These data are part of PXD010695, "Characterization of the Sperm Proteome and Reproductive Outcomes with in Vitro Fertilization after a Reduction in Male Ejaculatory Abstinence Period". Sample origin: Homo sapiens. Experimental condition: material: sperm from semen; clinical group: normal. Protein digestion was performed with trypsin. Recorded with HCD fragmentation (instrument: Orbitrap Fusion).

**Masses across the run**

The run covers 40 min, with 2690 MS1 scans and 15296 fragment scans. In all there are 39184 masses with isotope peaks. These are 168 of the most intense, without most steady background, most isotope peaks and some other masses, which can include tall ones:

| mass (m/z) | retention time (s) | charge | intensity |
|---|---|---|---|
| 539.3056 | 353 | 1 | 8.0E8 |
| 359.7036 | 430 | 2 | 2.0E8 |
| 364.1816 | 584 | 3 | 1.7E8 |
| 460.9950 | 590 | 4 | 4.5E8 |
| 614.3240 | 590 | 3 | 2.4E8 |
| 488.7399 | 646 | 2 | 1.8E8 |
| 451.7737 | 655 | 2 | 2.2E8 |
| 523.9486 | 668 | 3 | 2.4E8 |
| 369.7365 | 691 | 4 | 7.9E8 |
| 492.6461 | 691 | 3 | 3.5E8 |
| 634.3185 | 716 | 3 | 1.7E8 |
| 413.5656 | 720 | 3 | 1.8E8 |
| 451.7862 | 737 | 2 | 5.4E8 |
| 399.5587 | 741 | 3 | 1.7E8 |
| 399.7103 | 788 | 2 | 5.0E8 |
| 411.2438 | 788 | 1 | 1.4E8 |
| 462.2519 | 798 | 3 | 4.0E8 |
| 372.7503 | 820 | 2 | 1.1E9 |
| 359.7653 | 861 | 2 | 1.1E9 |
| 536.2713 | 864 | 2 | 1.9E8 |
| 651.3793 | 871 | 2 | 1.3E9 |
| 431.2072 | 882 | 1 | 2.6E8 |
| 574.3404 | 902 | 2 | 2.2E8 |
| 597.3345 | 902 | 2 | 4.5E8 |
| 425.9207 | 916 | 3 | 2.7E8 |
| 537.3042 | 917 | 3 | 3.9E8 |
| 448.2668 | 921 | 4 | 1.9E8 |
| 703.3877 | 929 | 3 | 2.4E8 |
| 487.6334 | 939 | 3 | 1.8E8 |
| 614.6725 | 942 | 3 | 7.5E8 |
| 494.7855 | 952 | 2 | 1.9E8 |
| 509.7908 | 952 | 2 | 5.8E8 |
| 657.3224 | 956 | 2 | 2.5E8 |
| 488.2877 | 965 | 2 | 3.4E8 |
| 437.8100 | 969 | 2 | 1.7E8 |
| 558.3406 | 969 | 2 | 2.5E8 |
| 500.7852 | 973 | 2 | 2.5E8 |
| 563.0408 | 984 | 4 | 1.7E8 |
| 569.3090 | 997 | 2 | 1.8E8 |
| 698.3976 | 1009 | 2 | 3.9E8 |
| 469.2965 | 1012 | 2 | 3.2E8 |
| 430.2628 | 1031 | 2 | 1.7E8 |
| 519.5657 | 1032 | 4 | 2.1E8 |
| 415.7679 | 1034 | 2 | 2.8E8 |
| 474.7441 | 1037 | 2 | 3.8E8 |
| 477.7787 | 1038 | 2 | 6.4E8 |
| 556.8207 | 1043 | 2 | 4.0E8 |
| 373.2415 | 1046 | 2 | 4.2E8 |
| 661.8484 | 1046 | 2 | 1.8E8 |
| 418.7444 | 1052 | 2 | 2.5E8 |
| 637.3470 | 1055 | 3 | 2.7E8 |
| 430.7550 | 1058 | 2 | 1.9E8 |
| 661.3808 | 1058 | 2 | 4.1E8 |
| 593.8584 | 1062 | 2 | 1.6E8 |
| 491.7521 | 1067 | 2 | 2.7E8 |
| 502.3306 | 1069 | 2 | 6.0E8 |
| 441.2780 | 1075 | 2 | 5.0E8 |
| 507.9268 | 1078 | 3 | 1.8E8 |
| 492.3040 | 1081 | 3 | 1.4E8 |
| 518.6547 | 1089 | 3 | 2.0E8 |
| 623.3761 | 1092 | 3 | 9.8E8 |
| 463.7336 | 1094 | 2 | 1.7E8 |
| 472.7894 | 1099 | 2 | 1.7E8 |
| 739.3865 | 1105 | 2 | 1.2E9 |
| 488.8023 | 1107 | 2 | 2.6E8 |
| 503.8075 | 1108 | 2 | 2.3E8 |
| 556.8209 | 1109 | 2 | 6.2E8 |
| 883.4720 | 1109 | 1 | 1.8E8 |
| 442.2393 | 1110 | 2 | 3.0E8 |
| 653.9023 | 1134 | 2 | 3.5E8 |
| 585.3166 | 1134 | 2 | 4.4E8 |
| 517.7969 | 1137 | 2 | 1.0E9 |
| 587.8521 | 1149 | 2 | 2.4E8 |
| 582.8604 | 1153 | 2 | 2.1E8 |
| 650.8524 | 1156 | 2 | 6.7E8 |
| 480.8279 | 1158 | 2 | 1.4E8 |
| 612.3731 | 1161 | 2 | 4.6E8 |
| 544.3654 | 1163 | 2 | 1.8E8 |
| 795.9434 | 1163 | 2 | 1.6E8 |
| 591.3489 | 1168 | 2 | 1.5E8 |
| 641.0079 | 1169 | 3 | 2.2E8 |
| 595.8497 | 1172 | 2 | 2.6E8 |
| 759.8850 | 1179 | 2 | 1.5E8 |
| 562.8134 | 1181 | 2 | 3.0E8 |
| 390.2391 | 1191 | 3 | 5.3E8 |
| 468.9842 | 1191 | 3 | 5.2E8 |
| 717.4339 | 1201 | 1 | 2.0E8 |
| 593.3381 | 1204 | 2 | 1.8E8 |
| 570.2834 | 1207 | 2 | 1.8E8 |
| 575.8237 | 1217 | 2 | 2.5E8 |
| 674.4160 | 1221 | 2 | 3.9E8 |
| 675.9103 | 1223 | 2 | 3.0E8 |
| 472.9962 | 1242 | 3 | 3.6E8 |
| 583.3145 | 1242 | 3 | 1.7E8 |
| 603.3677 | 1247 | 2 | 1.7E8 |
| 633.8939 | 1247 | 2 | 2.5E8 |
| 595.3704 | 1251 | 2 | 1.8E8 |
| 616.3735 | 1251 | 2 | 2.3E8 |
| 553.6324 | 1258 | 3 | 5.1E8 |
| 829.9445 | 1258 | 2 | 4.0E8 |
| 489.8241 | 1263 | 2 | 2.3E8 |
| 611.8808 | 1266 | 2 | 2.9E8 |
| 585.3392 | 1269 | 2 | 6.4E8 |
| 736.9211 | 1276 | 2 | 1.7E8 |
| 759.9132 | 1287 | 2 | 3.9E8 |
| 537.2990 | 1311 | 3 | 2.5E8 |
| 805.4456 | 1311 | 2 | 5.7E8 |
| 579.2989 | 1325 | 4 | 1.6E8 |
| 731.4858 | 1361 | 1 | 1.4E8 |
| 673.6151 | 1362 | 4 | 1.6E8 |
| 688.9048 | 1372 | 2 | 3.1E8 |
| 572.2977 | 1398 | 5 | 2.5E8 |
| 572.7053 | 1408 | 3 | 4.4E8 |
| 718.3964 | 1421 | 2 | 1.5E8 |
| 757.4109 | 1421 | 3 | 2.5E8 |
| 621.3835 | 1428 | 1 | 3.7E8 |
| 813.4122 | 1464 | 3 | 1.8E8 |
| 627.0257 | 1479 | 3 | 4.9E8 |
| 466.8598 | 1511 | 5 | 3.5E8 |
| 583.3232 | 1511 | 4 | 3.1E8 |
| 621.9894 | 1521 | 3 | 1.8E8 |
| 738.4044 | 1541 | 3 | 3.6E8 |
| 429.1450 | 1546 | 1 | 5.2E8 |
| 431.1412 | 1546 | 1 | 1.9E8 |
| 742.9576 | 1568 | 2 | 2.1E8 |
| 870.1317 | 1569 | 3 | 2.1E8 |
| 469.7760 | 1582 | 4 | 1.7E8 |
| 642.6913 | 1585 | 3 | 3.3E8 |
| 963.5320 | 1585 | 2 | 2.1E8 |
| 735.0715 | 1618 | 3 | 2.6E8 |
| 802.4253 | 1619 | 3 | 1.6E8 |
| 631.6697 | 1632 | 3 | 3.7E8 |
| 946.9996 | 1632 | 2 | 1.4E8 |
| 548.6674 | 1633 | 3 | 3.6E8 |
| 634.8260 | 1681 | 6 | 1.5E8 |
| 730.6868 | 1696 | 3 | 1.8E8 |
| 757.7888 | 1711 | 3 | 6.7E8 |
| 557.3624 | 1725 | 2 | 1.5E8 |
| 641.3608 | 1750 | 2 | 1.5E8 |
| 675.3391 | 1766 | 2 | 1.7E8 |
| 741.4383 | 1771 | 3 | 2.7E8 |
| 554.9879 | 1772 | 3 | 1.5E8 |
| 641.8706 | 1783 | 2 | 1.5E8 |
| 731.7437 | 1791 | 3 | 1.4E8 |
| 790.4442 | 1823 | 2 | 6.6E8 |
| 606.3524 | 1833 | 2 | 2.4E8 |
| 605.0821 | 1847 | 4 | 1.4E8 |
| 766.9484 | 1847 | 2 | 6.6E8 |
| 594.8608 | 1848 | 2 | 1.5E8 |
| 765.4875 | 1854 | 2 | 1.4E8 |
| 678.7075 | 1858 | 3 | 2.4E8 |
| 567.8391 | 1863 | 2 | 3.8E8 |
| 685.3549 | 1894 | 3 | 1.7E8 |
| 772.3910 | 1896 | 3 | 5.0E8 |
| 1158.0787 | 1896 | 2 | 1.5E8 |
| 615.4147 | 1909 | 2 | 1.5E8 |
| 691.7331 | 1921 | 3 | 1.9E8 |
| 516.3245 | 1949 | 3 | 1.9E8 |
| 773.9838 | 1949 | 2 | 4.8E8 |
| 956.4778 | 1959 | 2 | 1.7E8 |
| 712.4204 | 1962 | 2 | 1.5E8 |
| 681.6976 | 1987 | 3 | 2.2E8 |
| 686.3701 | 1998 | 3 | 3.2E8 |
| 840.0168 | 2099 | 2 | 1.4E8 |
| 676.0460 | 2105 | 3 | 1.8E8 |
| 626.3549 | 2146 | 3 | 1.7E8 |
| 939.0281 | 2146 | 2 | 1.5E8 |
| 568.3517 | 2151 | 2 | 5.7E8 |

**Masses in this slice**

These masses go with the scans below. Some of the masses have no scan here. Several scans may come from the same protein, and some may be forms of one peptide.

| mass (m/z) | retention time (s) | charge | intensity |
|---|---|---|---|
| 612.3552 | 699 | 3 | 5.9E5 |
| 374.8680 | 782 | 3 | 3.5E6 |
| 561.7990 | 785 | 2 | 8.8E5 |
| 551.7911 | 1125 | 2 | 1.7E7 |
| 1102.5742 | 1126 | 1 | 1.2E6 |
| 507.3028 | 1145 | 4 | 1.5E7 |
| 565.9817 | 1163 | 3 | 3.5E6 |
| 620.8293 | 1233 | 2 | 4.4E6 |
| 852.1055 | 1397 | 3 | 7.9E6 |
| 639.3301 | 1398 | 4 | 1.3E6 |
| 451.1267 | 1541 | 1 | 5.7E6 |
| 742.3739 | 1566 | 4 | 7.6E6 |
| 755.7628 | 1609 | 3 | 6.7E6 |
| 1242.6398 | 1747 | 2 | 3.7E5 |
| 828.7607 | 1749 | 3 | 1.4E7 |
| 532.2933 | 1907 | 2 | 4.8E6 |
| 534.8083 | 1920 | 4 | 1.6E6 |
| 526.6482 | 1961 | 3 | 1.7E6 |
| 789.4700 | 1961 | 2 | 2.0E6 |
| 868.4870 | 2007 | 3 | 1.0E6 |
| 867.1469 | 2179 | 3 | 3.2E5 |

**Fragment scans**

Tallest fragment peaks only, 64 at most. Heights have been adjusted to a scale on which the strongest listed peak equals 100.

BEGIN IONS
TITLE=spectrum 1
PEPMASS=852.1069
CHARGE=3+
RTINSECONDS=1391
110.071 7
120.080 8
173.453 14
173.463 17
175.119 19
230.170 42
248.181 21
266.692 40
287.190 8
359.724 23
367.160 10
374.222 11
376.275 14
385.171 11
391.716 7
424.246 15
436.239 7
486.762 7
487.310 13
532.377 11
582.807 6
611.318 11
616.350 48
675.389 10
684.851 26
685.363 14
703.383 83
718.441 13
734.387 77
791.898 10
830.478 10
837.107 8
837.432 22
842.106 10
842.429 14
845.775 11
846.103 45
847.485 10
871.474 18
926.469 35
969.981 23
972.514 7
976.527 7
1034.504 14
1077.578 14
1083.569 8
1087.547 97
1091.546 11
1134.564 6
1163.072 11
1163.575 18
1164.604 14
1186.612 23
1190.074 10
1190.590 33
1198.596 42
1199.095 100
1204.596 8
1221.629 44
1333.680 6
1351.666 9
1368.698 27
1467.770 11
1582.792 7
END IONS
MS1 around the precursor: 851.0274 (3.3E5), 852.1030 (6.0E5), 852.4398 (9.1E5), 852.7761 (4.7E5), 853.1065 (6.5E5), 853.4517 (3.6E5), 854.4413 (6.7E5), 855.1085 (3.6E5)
Sequence: [TMT6plex]-GSLESPATDVFGSTEEGEK[TMT6plex]R (near certain)
Annotation: 120.080 is F immonium; 175.119 is y1; 230.170 is intact tag; 266.692 is y2++; 287.190 is b1; 359.724 is y4++; 374.222 is b2; 385.171 is internal-ESPA; 424.246 is y5++; 487.310 is b3; 532.377 is y2; 582.807 is y8++; 611.318 is y9++; 616.350 is b4; 675.389 is a5; 684.851 is y10++; 703.383 is b5; 718.441 is y4; 734.387 is y11++; 791.898 is y12++; 842.429 is y13++; 846.103 is prec-H2O+++; 847.485 is y5; 871.474 is b7; 926.469 is y15++; 969.981 is y16++; 972.514 is b8; 976.527 is y6; 1034.504 is y17++; 1077.578 is y7; 1087.547 is b9; 1134.564 is y19++; 1164.604 is y8; 1186.612 is b10; 1190.590 is b19++; 1204.596 is y9-NH3; 1221.629 is y9; 1333.680 is b11; 1351.666 is y10-NH3; 1368.698 is y10; 1467.770 is y11; 1582.792 is y12

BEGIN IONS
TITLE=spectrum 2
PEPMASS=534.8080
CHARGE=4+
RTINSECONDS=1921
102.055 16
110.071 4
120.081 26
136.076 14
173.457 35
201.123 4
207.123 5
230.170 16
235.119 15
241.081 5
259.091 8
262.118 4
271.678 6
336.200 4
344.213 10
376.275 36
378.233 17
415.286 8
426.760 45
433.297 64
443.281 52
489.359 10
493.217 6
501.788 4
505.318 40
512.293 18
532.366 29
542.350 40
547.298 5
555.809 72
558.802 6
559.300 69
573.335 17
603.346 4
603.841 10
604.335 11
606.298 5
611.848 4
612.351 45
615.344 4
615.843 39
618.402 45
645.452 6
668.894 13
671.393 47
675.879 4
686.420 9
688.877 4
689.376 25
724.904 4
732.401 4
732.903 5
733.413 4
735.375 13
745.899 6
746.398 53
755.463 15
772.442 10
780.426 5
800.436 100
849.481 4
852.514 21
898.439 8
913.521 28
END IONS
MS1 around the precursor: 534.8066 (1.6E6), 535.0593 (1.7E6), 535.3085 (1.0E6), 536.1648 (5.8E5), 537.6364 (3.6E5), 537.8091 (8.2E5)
Sequence: [TMT6plex]-NVVEELLSGNPHIEK[TMT6plex] (near certain)
Annotation: 102.055 is E immonium; 110.071 is H immonium; 201.123 is internal-LS; 207.123 is internal-PH-CO; 230.170 is intact tag; 235.119 is internal-PH; 241.081 is internal-EE-H2O; 259.091 is internal-EE; 344.213 is b1; 376.275 is y1; 378.233 is y4++; 415.286 is a2; 426.760 is y5++; 443.281 is b2; 505.318 is y2; 512.293 is y7++; 542.350 is b3; 547.298 is y8-NH3++; 555.809 is y8++; 603.346 is y9-H2O++; 603.841 is y9-NH3++; 612.351 is y9++; 618.402 is y3; 668.894 is y10++; 671.393 is b4; 724.904 is y11-NH3++; 733.413 is y11++; 755.463 is y4; 772.442 is a5; 800.436 is b5; 852.514 is y5; 913.521 is b6

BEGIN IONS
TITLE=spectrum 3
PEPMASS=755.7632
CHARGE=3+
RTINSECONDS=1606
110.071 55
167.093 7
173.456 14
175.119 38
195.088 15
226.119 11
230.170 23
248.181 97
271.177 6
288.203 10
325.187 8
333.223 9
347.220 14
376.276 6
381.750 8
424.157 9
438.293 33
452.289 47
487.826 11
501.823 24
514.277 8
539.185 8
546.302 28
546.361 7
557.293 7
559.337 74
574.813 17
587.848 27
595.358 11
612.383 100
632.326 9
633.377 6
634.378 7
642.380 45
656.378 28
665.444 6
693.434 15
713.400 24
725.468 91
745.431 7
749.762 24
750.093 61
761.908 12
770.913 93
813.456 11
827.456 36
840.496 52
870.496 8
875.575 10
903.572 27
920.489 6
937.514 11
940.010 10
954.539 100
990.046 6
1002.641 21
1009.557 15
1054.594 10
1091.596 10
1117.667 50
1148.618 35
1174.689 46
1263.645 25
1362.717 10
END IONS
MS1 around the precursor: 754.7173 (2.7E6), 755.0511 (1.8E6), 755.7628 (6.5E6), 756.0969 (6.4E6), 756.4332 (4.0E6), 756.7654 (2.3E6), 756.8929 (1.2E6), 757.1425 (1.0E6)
Sequence: no peptide assigned

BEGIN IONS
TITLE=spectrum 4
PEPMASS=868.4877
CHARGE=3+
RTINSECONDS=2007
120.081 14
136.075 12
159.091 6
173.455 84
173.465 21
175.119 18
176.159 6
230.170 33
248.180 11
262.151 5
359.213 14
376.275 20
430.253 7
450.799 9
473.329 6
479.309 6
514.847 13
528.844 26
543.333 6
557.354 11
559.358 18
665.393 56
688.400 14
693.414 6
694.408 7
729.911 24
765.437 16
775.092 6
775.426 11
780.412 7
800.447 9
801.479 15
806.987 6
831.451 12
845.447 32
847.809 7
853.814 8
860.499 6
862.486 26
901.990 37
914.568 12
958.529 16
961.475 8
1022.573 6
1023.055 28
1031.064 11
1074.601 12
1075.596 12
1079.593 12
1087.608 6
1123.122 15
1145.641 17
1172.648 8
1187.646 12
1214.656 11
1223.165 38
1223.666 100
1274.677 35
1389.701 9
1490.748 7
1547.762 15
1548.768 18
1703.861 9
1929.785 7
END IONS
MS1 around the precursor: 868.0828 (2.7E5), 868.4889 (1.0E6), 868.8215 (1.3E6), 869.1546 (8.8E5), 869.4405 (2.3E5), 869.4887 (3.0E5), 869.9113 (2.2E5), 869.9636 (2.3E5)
Sequence: [TMT6plex]-EAIK[TMT6plex]GVGTDEAC[Carbamidomethyl]LIEILASR (near certain)
Annotation: 175.119 is y1; 230.170 is intact tag; 262.151 is y2; 359.213 is b1; 430.253 is b2; 450.799 is b4++; 479.309 is b5++; 528.844 is b6++; 543.333 is b3; 557.354 is b7++; 559.358 is y5; 665.393 is b9++; 688.400 is y6; 729.911 is b10++; 765.437 is b11++; 801.479 is y7; 845.447 is b12++; 862.486 is prec-H2O+++; 901.990 is b13++; 914.568 is y8; 958.529 is b14++; 1023.055 is b15++; 1031.064 is y17++; 1074.601 is y9; 1075.596 is y9 isotope; 1079.593 is b16++; 1087.608 is y18++; 1123.122 is y19++; 1145.641 is y10; 1274.677 is y11; 1389.701 is y12; 1490.748 is y13; 1547.762 is y14; 1548.768 is y14 isotope; 1703.861 is y16

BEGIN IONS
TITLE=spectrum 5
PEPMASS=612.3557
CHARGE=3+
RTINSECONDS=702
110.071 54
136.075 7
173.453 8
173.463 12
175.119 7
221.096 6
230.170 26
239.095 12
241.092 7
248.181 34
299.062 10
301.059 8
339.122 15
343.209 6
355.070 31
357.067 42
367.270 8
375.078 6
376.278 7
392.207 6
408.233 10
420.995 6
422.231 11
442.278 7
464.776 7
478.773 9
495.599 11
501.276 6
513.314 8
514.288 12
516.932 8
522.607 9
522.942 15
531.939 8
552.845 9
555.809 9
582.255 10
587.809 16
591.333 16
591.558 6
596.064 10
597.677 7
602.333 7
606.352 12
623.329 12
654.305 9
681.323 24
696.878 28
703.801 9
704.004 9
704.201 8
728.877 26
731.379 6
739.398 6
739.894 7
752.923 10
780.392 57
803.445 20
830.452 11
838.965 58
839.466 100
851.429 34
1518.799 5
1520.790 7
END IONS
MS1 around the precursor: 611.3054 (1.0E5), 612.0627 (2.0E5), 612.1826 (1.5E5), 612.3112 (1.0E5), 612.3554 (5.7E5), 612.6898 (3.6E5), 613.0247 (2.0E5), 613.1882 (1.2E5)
Sequence: [TMT6plex]-TAAEENQEK[TMT6plex]K[TMT6plex] (very likely)
Annotation: 230.170 is intact tag; 367.270 is y2++; 376.278 is y1; 552.845 is y5++; 602.333 is b4; 606.352 is prec-H2O+++; 731.379 is b5; 752.923 is y9++

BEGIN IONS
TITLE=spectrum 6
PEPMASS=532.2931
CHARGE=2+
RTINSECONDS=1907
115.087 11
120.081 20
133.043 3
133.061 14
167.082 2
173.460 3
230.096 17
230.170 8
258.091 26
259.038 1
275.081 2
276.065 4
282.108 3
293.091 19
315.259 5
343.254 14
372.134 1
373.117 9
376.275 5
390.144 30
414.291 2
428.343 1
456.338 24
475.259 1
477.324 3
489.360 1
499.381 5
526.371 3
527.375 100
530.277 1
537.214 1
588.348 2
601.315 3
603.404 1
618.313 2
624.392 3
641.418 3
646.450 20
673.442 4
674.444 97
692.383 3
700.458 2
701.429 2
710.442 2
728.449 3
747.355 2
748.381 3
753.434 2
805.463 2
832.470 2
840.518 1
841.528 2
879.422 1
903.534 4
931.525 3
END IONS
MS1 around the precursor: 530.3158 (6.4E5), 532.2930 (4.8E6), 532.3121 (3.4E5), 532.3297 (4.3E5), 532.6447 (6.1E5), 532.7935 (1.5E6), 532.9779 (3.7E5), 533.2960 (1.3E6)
Sequence: [TMT6plex]-ILAFPC[Carbamidomethyl]N (near certain)
Annotation: 120.081 is F immonium; 133.043 is C(cam) immonium; 133.061 is y1; 230.096 is internal-PC[Carbamidomethyl]-CO; 230.170 is intact tag; 258.091 is internal-PC[Carbamidomethyl]; 275.081 is y2-H2O; 276.065 is y2-NH3; 293.091 is y2; 315.259 is a1; 343.254 is b1; 372.134 is y3-H2O; 373.117 is y3-NH3; 390.144 is y3; 428.343 is a2; 456.338 is b2; 499.381 is a3; 527.375 is b3; 537.214 is y4; 646.450 is a4; 674.444 is b4; 903.534 is a6; 931.525 is b6

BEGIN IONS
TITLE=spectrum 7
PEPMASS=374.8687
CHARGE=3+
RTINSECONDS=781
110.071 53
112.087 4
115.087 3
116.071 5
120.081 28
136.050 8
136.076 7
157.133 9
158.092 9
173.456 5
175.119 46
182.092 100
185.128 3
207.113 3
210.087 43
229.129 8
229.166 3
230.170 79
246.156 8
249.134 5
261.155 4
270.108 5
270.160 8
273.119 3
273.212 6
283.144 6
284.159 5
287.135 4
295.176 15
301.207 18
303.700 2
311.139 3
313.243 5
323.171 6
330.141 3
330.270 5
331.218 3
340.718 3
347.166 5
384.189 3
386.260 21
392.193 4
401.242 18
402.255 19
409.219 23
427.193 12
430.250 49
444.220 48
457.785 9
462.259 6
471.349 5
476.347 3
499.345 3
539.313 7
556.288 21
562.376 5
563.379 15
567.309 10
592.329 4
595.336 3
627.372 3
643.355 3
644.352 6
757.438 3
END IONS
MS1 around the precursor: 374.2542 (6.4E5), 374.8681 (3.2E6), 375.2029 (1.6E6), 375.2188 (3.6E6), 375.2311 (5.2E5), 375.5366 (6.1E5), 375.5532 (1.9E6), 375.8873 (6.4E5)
Sequence: [TMT6plex]-AEHFYAR (near certain)
Annotation: 110.071 is H immonium; 112.087 is R-NH3 immonium; 120.081 is F immonium; 136.076 is Y immonium; 158.092 is y1-NH3; 175.119 is y1; 229.129 is y2-NH3; 230.170 is intact tag; 246.156 is y2; 273.212 is a1; 284.159 is b3++; 301.207 is b1; 392.193 is y3-NH3; 402.255 is a2; 409.219 is y3; 430.250 is b2; 539.313 is a3; 556.288 is y4; 567.309 is b3

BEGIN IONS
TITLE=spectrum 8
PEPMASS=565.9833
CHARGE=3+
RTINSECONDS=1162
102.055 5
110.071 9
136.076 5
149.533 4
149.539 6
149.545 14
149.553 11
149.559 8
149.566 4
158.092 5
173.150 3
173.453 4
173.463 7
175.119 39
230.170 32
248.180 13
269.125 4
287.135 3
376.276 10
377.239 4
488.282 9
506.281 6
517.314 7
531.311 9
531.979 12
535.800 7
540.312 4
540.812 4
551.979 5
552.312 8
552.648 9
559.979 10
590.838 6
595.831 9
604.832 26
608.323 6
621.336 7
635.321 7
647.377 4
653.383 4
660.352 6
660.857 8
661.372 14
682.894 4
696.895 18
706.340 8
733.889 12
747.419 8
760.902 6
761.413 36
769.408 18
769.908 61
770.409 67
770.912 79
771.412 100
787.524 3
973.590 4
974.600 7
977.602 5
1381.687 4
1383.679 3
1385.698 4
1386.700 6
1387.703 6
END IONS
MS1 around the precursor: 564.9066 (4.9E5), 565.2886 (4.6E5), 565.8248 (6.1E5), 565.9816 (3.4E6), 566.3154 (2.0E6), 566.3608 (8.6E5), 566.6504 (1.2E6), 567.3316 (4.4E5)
Sequence: [TMT6plex]-FEESK[TMT6plex]ELAER (near certain)
Annotation: 102.055 is E immonium; 158.092 is y1-NH3; 175.119 is y1; 230.170 is intact tag; 287.135 is y2-NH3; 377.239 is b1; 488.282 is y4; 506.281 is b2; 531.311 is y7++; 540.312 is b5++; 540.812 is b5++ isotope; 559.979 is prec-H2O+++; 595.831 is y8++; 604.832 is b6++; 635.321 is b3; 660.352 is y9++; 660.857 is y9++ isotope; 661.372 is b7++; 696.895 is b8++; 761.413 is b9++

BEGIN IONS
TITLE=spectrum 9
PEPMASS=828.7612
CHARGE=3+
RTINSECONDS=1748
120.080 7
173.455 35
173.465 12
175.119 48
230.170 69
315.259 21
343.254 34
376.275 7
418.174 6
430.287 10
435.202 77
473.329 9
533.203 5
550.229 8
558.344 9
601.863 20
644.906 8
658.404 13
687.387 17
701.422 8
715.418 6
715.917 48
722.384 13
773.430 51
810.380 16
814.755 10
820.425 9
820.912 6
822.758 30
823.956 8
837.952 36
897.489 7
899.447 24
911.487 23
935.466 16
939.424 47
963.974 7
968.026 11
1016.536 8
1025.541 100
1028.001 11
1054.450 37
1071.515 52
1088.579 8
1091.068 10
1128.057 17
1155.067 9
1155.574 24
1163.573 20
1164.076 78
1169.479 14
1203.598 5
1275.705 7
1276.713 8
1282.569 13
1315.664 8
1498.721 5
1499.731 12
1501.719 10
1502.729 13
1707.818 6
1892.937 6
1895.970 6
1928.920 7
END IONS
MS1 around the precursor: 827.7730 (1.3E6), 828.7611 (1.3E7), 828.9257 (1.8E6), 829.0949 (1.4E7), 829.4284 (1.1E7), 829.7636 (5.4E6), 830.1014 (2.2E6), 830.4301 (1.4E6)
Sequence: [TMT6plex]-ISGAEGTK[TMT6plex]LDDEFLDMER (near certain)
Annotation: 120.080 is F immonium; 175.119 is y1; 230.170 is intact tag; 315.259 is a1; 343.254 is b1; 418.174 is y3-NH3; 430.287 is b2; 435.202 is y3; 533.203 is y4-NH3; 550.229 is y4; 558.344 is b4; 601.863 is b8++; 658.404 is b9++; 687.387 is b5; 715.917 is b10++; 773.430 is b11++; 810.380 is y6; 822.758 is prec-H2O+++; 837.952 is b12++; 899.447 is y13++; 911.487 is b13++; 939.424 is y7; 963.974 is y14++; 968.026 is b14++; 1016.536 is b15-H2O++; 1025.541 is b15++; 1028.001 is y16++; 1054.450 is y8; 1071.515 is y17++; 1091.068 is b16++; 1155.574 is b17++; 1169.479 is y9; 1282.569 is y10

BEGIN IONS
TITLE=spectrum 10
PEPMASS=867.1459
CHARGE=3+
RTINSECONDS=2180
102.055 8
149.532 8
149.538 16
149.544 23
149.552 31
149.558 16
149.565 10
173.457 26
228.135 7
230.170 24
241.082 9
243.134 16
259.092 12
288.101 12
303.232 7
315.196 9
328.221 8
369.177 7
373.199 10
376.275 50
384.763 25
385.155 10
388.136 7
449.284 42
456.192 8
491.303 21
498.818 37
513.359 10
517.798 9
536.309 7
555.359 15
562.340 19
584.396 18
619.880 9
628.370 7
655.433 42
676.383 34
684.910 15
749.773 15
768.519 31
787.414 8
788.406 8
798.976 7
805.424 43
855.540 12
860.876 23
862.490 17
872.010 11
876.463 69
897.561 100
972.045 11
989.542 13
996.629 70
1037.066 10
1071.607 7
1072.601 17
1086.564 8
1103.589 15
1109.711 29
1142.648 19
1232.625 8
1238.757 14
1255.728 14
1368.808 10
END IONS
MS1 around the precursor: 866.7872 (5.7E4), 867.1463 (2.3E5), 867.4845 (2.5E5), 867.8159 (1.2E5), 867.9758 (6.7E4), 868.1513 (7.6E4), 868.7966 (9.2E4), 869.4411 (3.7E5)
Sequence: [TMT6plex]-VAIAALEVLEEENLAENADK[TMT6plex] (near certain)
Annotation: 102.055 is E immonium; 228.135 is internal-NL; 230.170 is intact tag; 241.082 is internal-EE-H2O; 243.134 is internal-LE; 259.092 is internal-EE; 376.275 is y1; 388.136 is internal-EEE; 491.303 is y2; 513.359 is b3; 562.340 is y3; 584.396 is b4; 655.433 is b5; 676.383 is y4; 768.519 is b6; 787.414 is y5-H2O; 805.424 is y5; 876.463 is y6; 897.561 is b7; 989.542 is y7; 996.629 is b8; 1086.564 is y8-NH3; 1103.589 is y8; 1109.711 is b9; 1232.625 is y9; 1238.757 is b10

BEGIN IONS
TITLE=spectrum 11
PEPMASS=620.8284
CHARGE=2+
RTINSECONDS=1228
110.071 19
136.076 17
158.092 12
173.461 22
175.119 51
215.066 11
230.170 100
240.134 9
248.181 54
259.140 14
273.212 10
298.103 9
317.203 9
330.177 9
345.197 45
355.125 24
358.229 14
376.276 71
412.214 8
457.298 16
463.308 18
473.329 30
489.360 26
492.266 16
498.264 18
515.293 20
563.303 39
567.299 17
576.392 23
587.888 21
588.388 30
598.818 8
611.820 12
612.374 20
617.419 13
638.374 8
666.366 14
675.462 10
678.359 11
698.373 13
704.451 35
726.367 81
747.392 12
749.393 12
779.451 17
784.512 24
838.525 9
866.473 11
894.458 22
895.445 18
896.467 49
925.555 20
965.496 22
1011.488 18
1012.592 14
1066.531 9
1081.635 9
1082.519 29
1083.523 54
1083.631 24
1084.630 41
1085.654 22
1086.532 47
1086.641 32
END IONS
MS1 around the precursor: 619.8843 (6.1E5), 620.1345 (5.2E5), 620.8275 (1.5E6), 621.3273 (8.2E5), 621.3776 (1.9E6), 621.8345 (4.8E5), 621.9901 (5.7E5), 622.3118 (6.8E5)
Sequence: [TMT6plex]-DFAYPAATR (near certain)
Annotation: 136.076 is Y immonium; 158.092 is y1-NH3; 175.119 is y1; 230.170 is intact tag; 240.134 is internal-PAA; 259.140 is y2-NH3; 317.203 is a1; 330.177 is y3-NH3; 345.197 is b1; 492.266 is b2; 498.264 is y5-NH3; 515.293 is y5; 563.303 is b3; 611.820 is prec-H2O++; 678.359 is y6; 698.373 is a4; 726.367 is b4; 749.393 is y7; 894.458 is b6; 896.467 is y8; 965.496 is b7; 1066.531 is b8
Probably co-isolated: [TMT6plex]-SSYVLSK[TMT6plex], charge 2, m/z 621.38; its peaks: 376.276 is y1; 463.308 is y2; 567.299 is b3; 576.392 is y3; 666.366 is b4; 675.462 is y4; 779.451 is b5; 838.525 is y5; 925.555 is y6

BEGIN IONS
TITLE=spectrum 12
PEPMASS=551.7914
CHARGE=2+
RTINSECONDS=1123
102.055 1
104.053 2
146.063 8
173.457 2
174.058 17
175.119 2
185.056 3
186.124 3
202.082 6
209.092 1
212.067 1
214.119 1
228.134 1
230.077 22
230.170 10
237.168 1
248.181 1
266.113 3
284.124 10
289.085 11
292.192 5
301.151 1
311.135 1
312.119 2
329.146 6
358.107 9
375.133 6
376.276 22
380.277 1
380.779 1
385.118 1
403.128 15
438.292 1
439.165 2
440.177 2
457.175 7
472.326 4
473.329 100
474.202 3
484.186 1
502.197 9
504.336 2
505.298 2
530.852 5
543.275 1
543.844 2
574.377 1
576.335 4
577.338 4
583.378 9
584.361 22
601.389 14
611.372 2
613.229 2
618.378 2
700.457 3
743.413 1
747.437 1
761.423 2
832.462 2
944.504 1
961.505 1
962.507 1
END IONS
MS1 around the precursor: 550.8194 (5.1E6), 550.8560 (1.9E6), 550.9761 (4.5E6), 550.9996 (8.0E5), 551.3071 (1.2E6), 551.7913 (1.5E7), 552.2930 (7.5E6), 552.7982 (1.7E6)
Sequence: [Acetyl]-MDNVQPK[TMT6plex] (near certain)
Annotation: 104.053 is M immonium; 146.063 is a1; 174.058 is b1; 186.124 is internal-NV-CO; 202.082 is internal-DN-CO; 214.119 is internal-NV; 228.134 is internal-VQ; 230.077 is internal-DN; 230.170 is intact tag; 289.085 is b2; 329.146 is internal-DNV; 375.133 is a3; 376.276 is y1; 385.118 is b3-H2O; 403.128 is b3; 473.329 is y2; 474.202 is a4; 484.186 is b4-H2O; 502.197 is b4; 543.275 is prec-NH3++; 583.378 is y3-H2O; 584.361 is y3-NH3; 601.389 is y3; 613.229 is b5-NH3; 700.457 is y4

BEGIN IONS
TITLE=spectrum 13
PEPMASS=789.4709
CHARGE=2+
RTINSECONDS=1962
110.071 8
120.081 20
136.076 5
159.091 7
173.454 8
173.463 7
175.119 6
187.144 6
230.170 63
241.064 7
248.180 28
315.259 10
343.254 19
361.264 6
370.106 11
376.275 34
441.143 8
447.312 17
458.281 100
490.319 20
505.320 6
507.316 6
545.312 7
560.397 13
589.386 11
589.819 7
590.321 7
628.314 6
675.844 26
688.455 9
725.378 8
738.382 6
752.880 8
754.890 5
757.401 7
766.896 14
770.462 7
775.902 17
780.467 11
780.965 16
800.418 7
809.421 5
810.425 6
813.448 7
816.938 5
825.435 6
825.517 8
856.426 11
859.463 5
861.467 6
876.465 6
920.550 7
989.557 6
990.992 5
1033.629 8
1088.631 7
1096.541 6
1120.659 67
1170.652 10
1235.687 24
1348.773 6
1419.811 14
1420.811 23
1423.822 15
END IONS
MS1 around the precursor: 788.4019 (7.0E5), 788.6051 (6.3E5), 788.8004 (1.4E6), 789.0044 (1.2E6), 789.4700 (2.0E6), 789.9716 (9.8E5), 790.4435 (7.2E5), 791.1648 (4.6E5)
Sequence: [TMT6plex]-LN[Deamidated]SLMSLVNK[TMT6plex] (near certain)
Annotation: 230.170 is intact tag; 315.259 is a1; 343.254 is b1; 376.275 is y1; 458.281 is b2; 490.319 is y2; 545.312 is b3; 589.386 is y3; 780.467 is prec-H2O++; 780.965 is prec-H2O++ isotope; 876.465 is b6; 920.550 is y6; 989.557 is b7; 1033.629 is y7; 1088.631 is b8; 1120.659 is y8; 1235.687 is y9

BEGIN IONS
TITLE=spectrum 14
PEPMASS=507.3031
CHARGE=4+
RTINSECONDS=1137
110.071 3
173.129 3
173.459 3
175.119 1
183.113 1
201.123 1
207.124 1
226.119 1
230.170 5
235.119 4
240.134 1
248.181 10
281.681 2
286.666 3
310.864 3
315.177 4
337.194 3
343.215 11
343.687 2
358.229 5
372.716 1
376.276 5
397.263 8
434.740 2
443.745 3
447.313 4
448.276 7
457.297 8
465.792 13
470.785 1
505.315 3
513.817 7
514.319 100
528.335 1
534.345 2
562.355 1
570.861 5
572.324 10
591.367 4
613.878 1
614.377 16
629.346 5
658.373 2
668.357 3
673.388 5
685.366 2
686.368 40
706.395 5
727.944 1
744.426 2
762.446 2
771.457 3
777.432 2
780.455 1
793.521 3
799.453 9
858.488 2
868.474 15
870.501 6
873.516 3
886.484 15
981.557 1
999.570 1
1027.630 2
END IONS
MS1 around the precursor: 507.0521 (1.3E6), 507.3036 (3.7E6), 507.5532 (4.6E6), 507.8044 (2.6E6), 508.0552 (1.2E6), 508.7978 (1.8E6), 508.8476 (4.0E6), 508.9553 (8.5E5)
Sequence: no reliable match

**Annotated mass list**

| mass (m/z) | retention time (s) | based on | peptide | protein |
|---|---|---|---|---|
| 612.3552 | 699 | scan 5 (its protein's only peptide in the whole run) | [TMT6plex]-TAAEENQEK[TMT6plex]K[TMT6plex] | WASHC4 (rests on one peptide) |
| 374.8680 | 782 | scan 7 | [TMT6plex]-AEHFYAR | SAXO5 |
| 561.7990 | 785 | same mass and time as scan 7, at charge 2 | [TMT6plex]-AEHFYAR | SAXO5 |
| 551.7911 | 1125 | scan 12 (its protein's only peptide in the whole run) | [Acetyl]-MDNVQPK[TMT6plex] | CKLF (rests on one peptide) |
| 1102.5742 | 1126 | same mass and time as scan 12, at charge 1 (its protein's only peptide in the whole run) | [Acetyl]-MDNVQPK[TMT6plex] | CKLF (rests on one peptide) |
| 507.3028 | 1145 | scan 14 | unassigned | - |
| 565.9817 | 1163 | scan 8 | [TMT6plex]-FEESK[TMT6plex]ELAER | SH3GL3 |
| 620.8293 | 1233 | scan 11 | [TMT6plex]-DFAYPAATR | SAXO5 |
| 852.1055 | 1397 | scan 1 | [TMT6plex]-GSLESPATDVFGSTEEGEK[TMT6plex]R | PSMD12 |
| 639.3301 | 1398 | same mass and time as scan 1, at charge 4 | [TMT6plex]-GSLESPATDVFGSTEEGEK[TMT6plex]R | PSMD12 |
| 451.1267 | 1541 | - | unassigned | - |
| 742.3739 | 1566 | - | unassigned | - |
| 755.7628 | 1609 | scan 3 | unassigned | - |
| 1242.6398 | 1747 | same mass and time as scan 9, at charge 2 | [TMT6plex]-ISGAEGTK[TMT6plex]LDDEFLDMER | SH3GL3 |
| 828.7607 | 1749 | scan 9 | [TMT6plex]-ISGAEGTK[TMT6plex]LDDEFLDMER | SH3GL3 |
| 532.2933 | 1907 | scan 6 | [TMT6plex]-ILAFPC[Carbamidomethyl]N | GPX4 |
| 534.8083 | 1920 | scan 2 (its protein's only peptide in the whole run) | [TMT6plex]-NVVEELLSGNPHIEK[TMT6plex] | TESC (rests on one peptide) |
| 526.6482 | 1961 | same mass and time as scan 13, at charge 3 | [TMT6plex]-LN[Deamidated]SLMSLVNK[TMT6plex] | PSMD12 |
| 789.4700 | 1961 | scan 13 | [TMT6plex]-LN[Deamidated]SLMSLVNK[TMT6plex] | PSMD12 |
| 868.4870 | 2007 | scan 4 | [TMT6plex]-EAIK[TMT6plex]GVGTDEAC[Carbamidomethyl]LIEILASR | ANXA11 |
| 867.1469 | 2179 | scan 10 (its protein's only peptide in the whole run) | [TMT6plex]-VAIAALEVLEEENLAENADK[TMT6plex] | OAT (rests on one peptide) |

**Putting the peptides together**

- Scans 1 and 13: 2 peptides of 26S proteasome non-ATPase regulatory subunit 12 (PSMD12, O00232). These scans cover residues 331-350 and 432-441 of its 456 residues.
- Scans 7 and 11: 2 peptides of Stabilizer of axonemal microtubules 5 (SAXO5, Q8NA69). These scans cover residues 46-54 and 290-296 of its 505 residues.
- Scans 8 and 9: 2 peptides of Endophilin-A3 (SH3GL3, Q99963). These scans cover residues 21-38 and 190-199 of its 347 residues.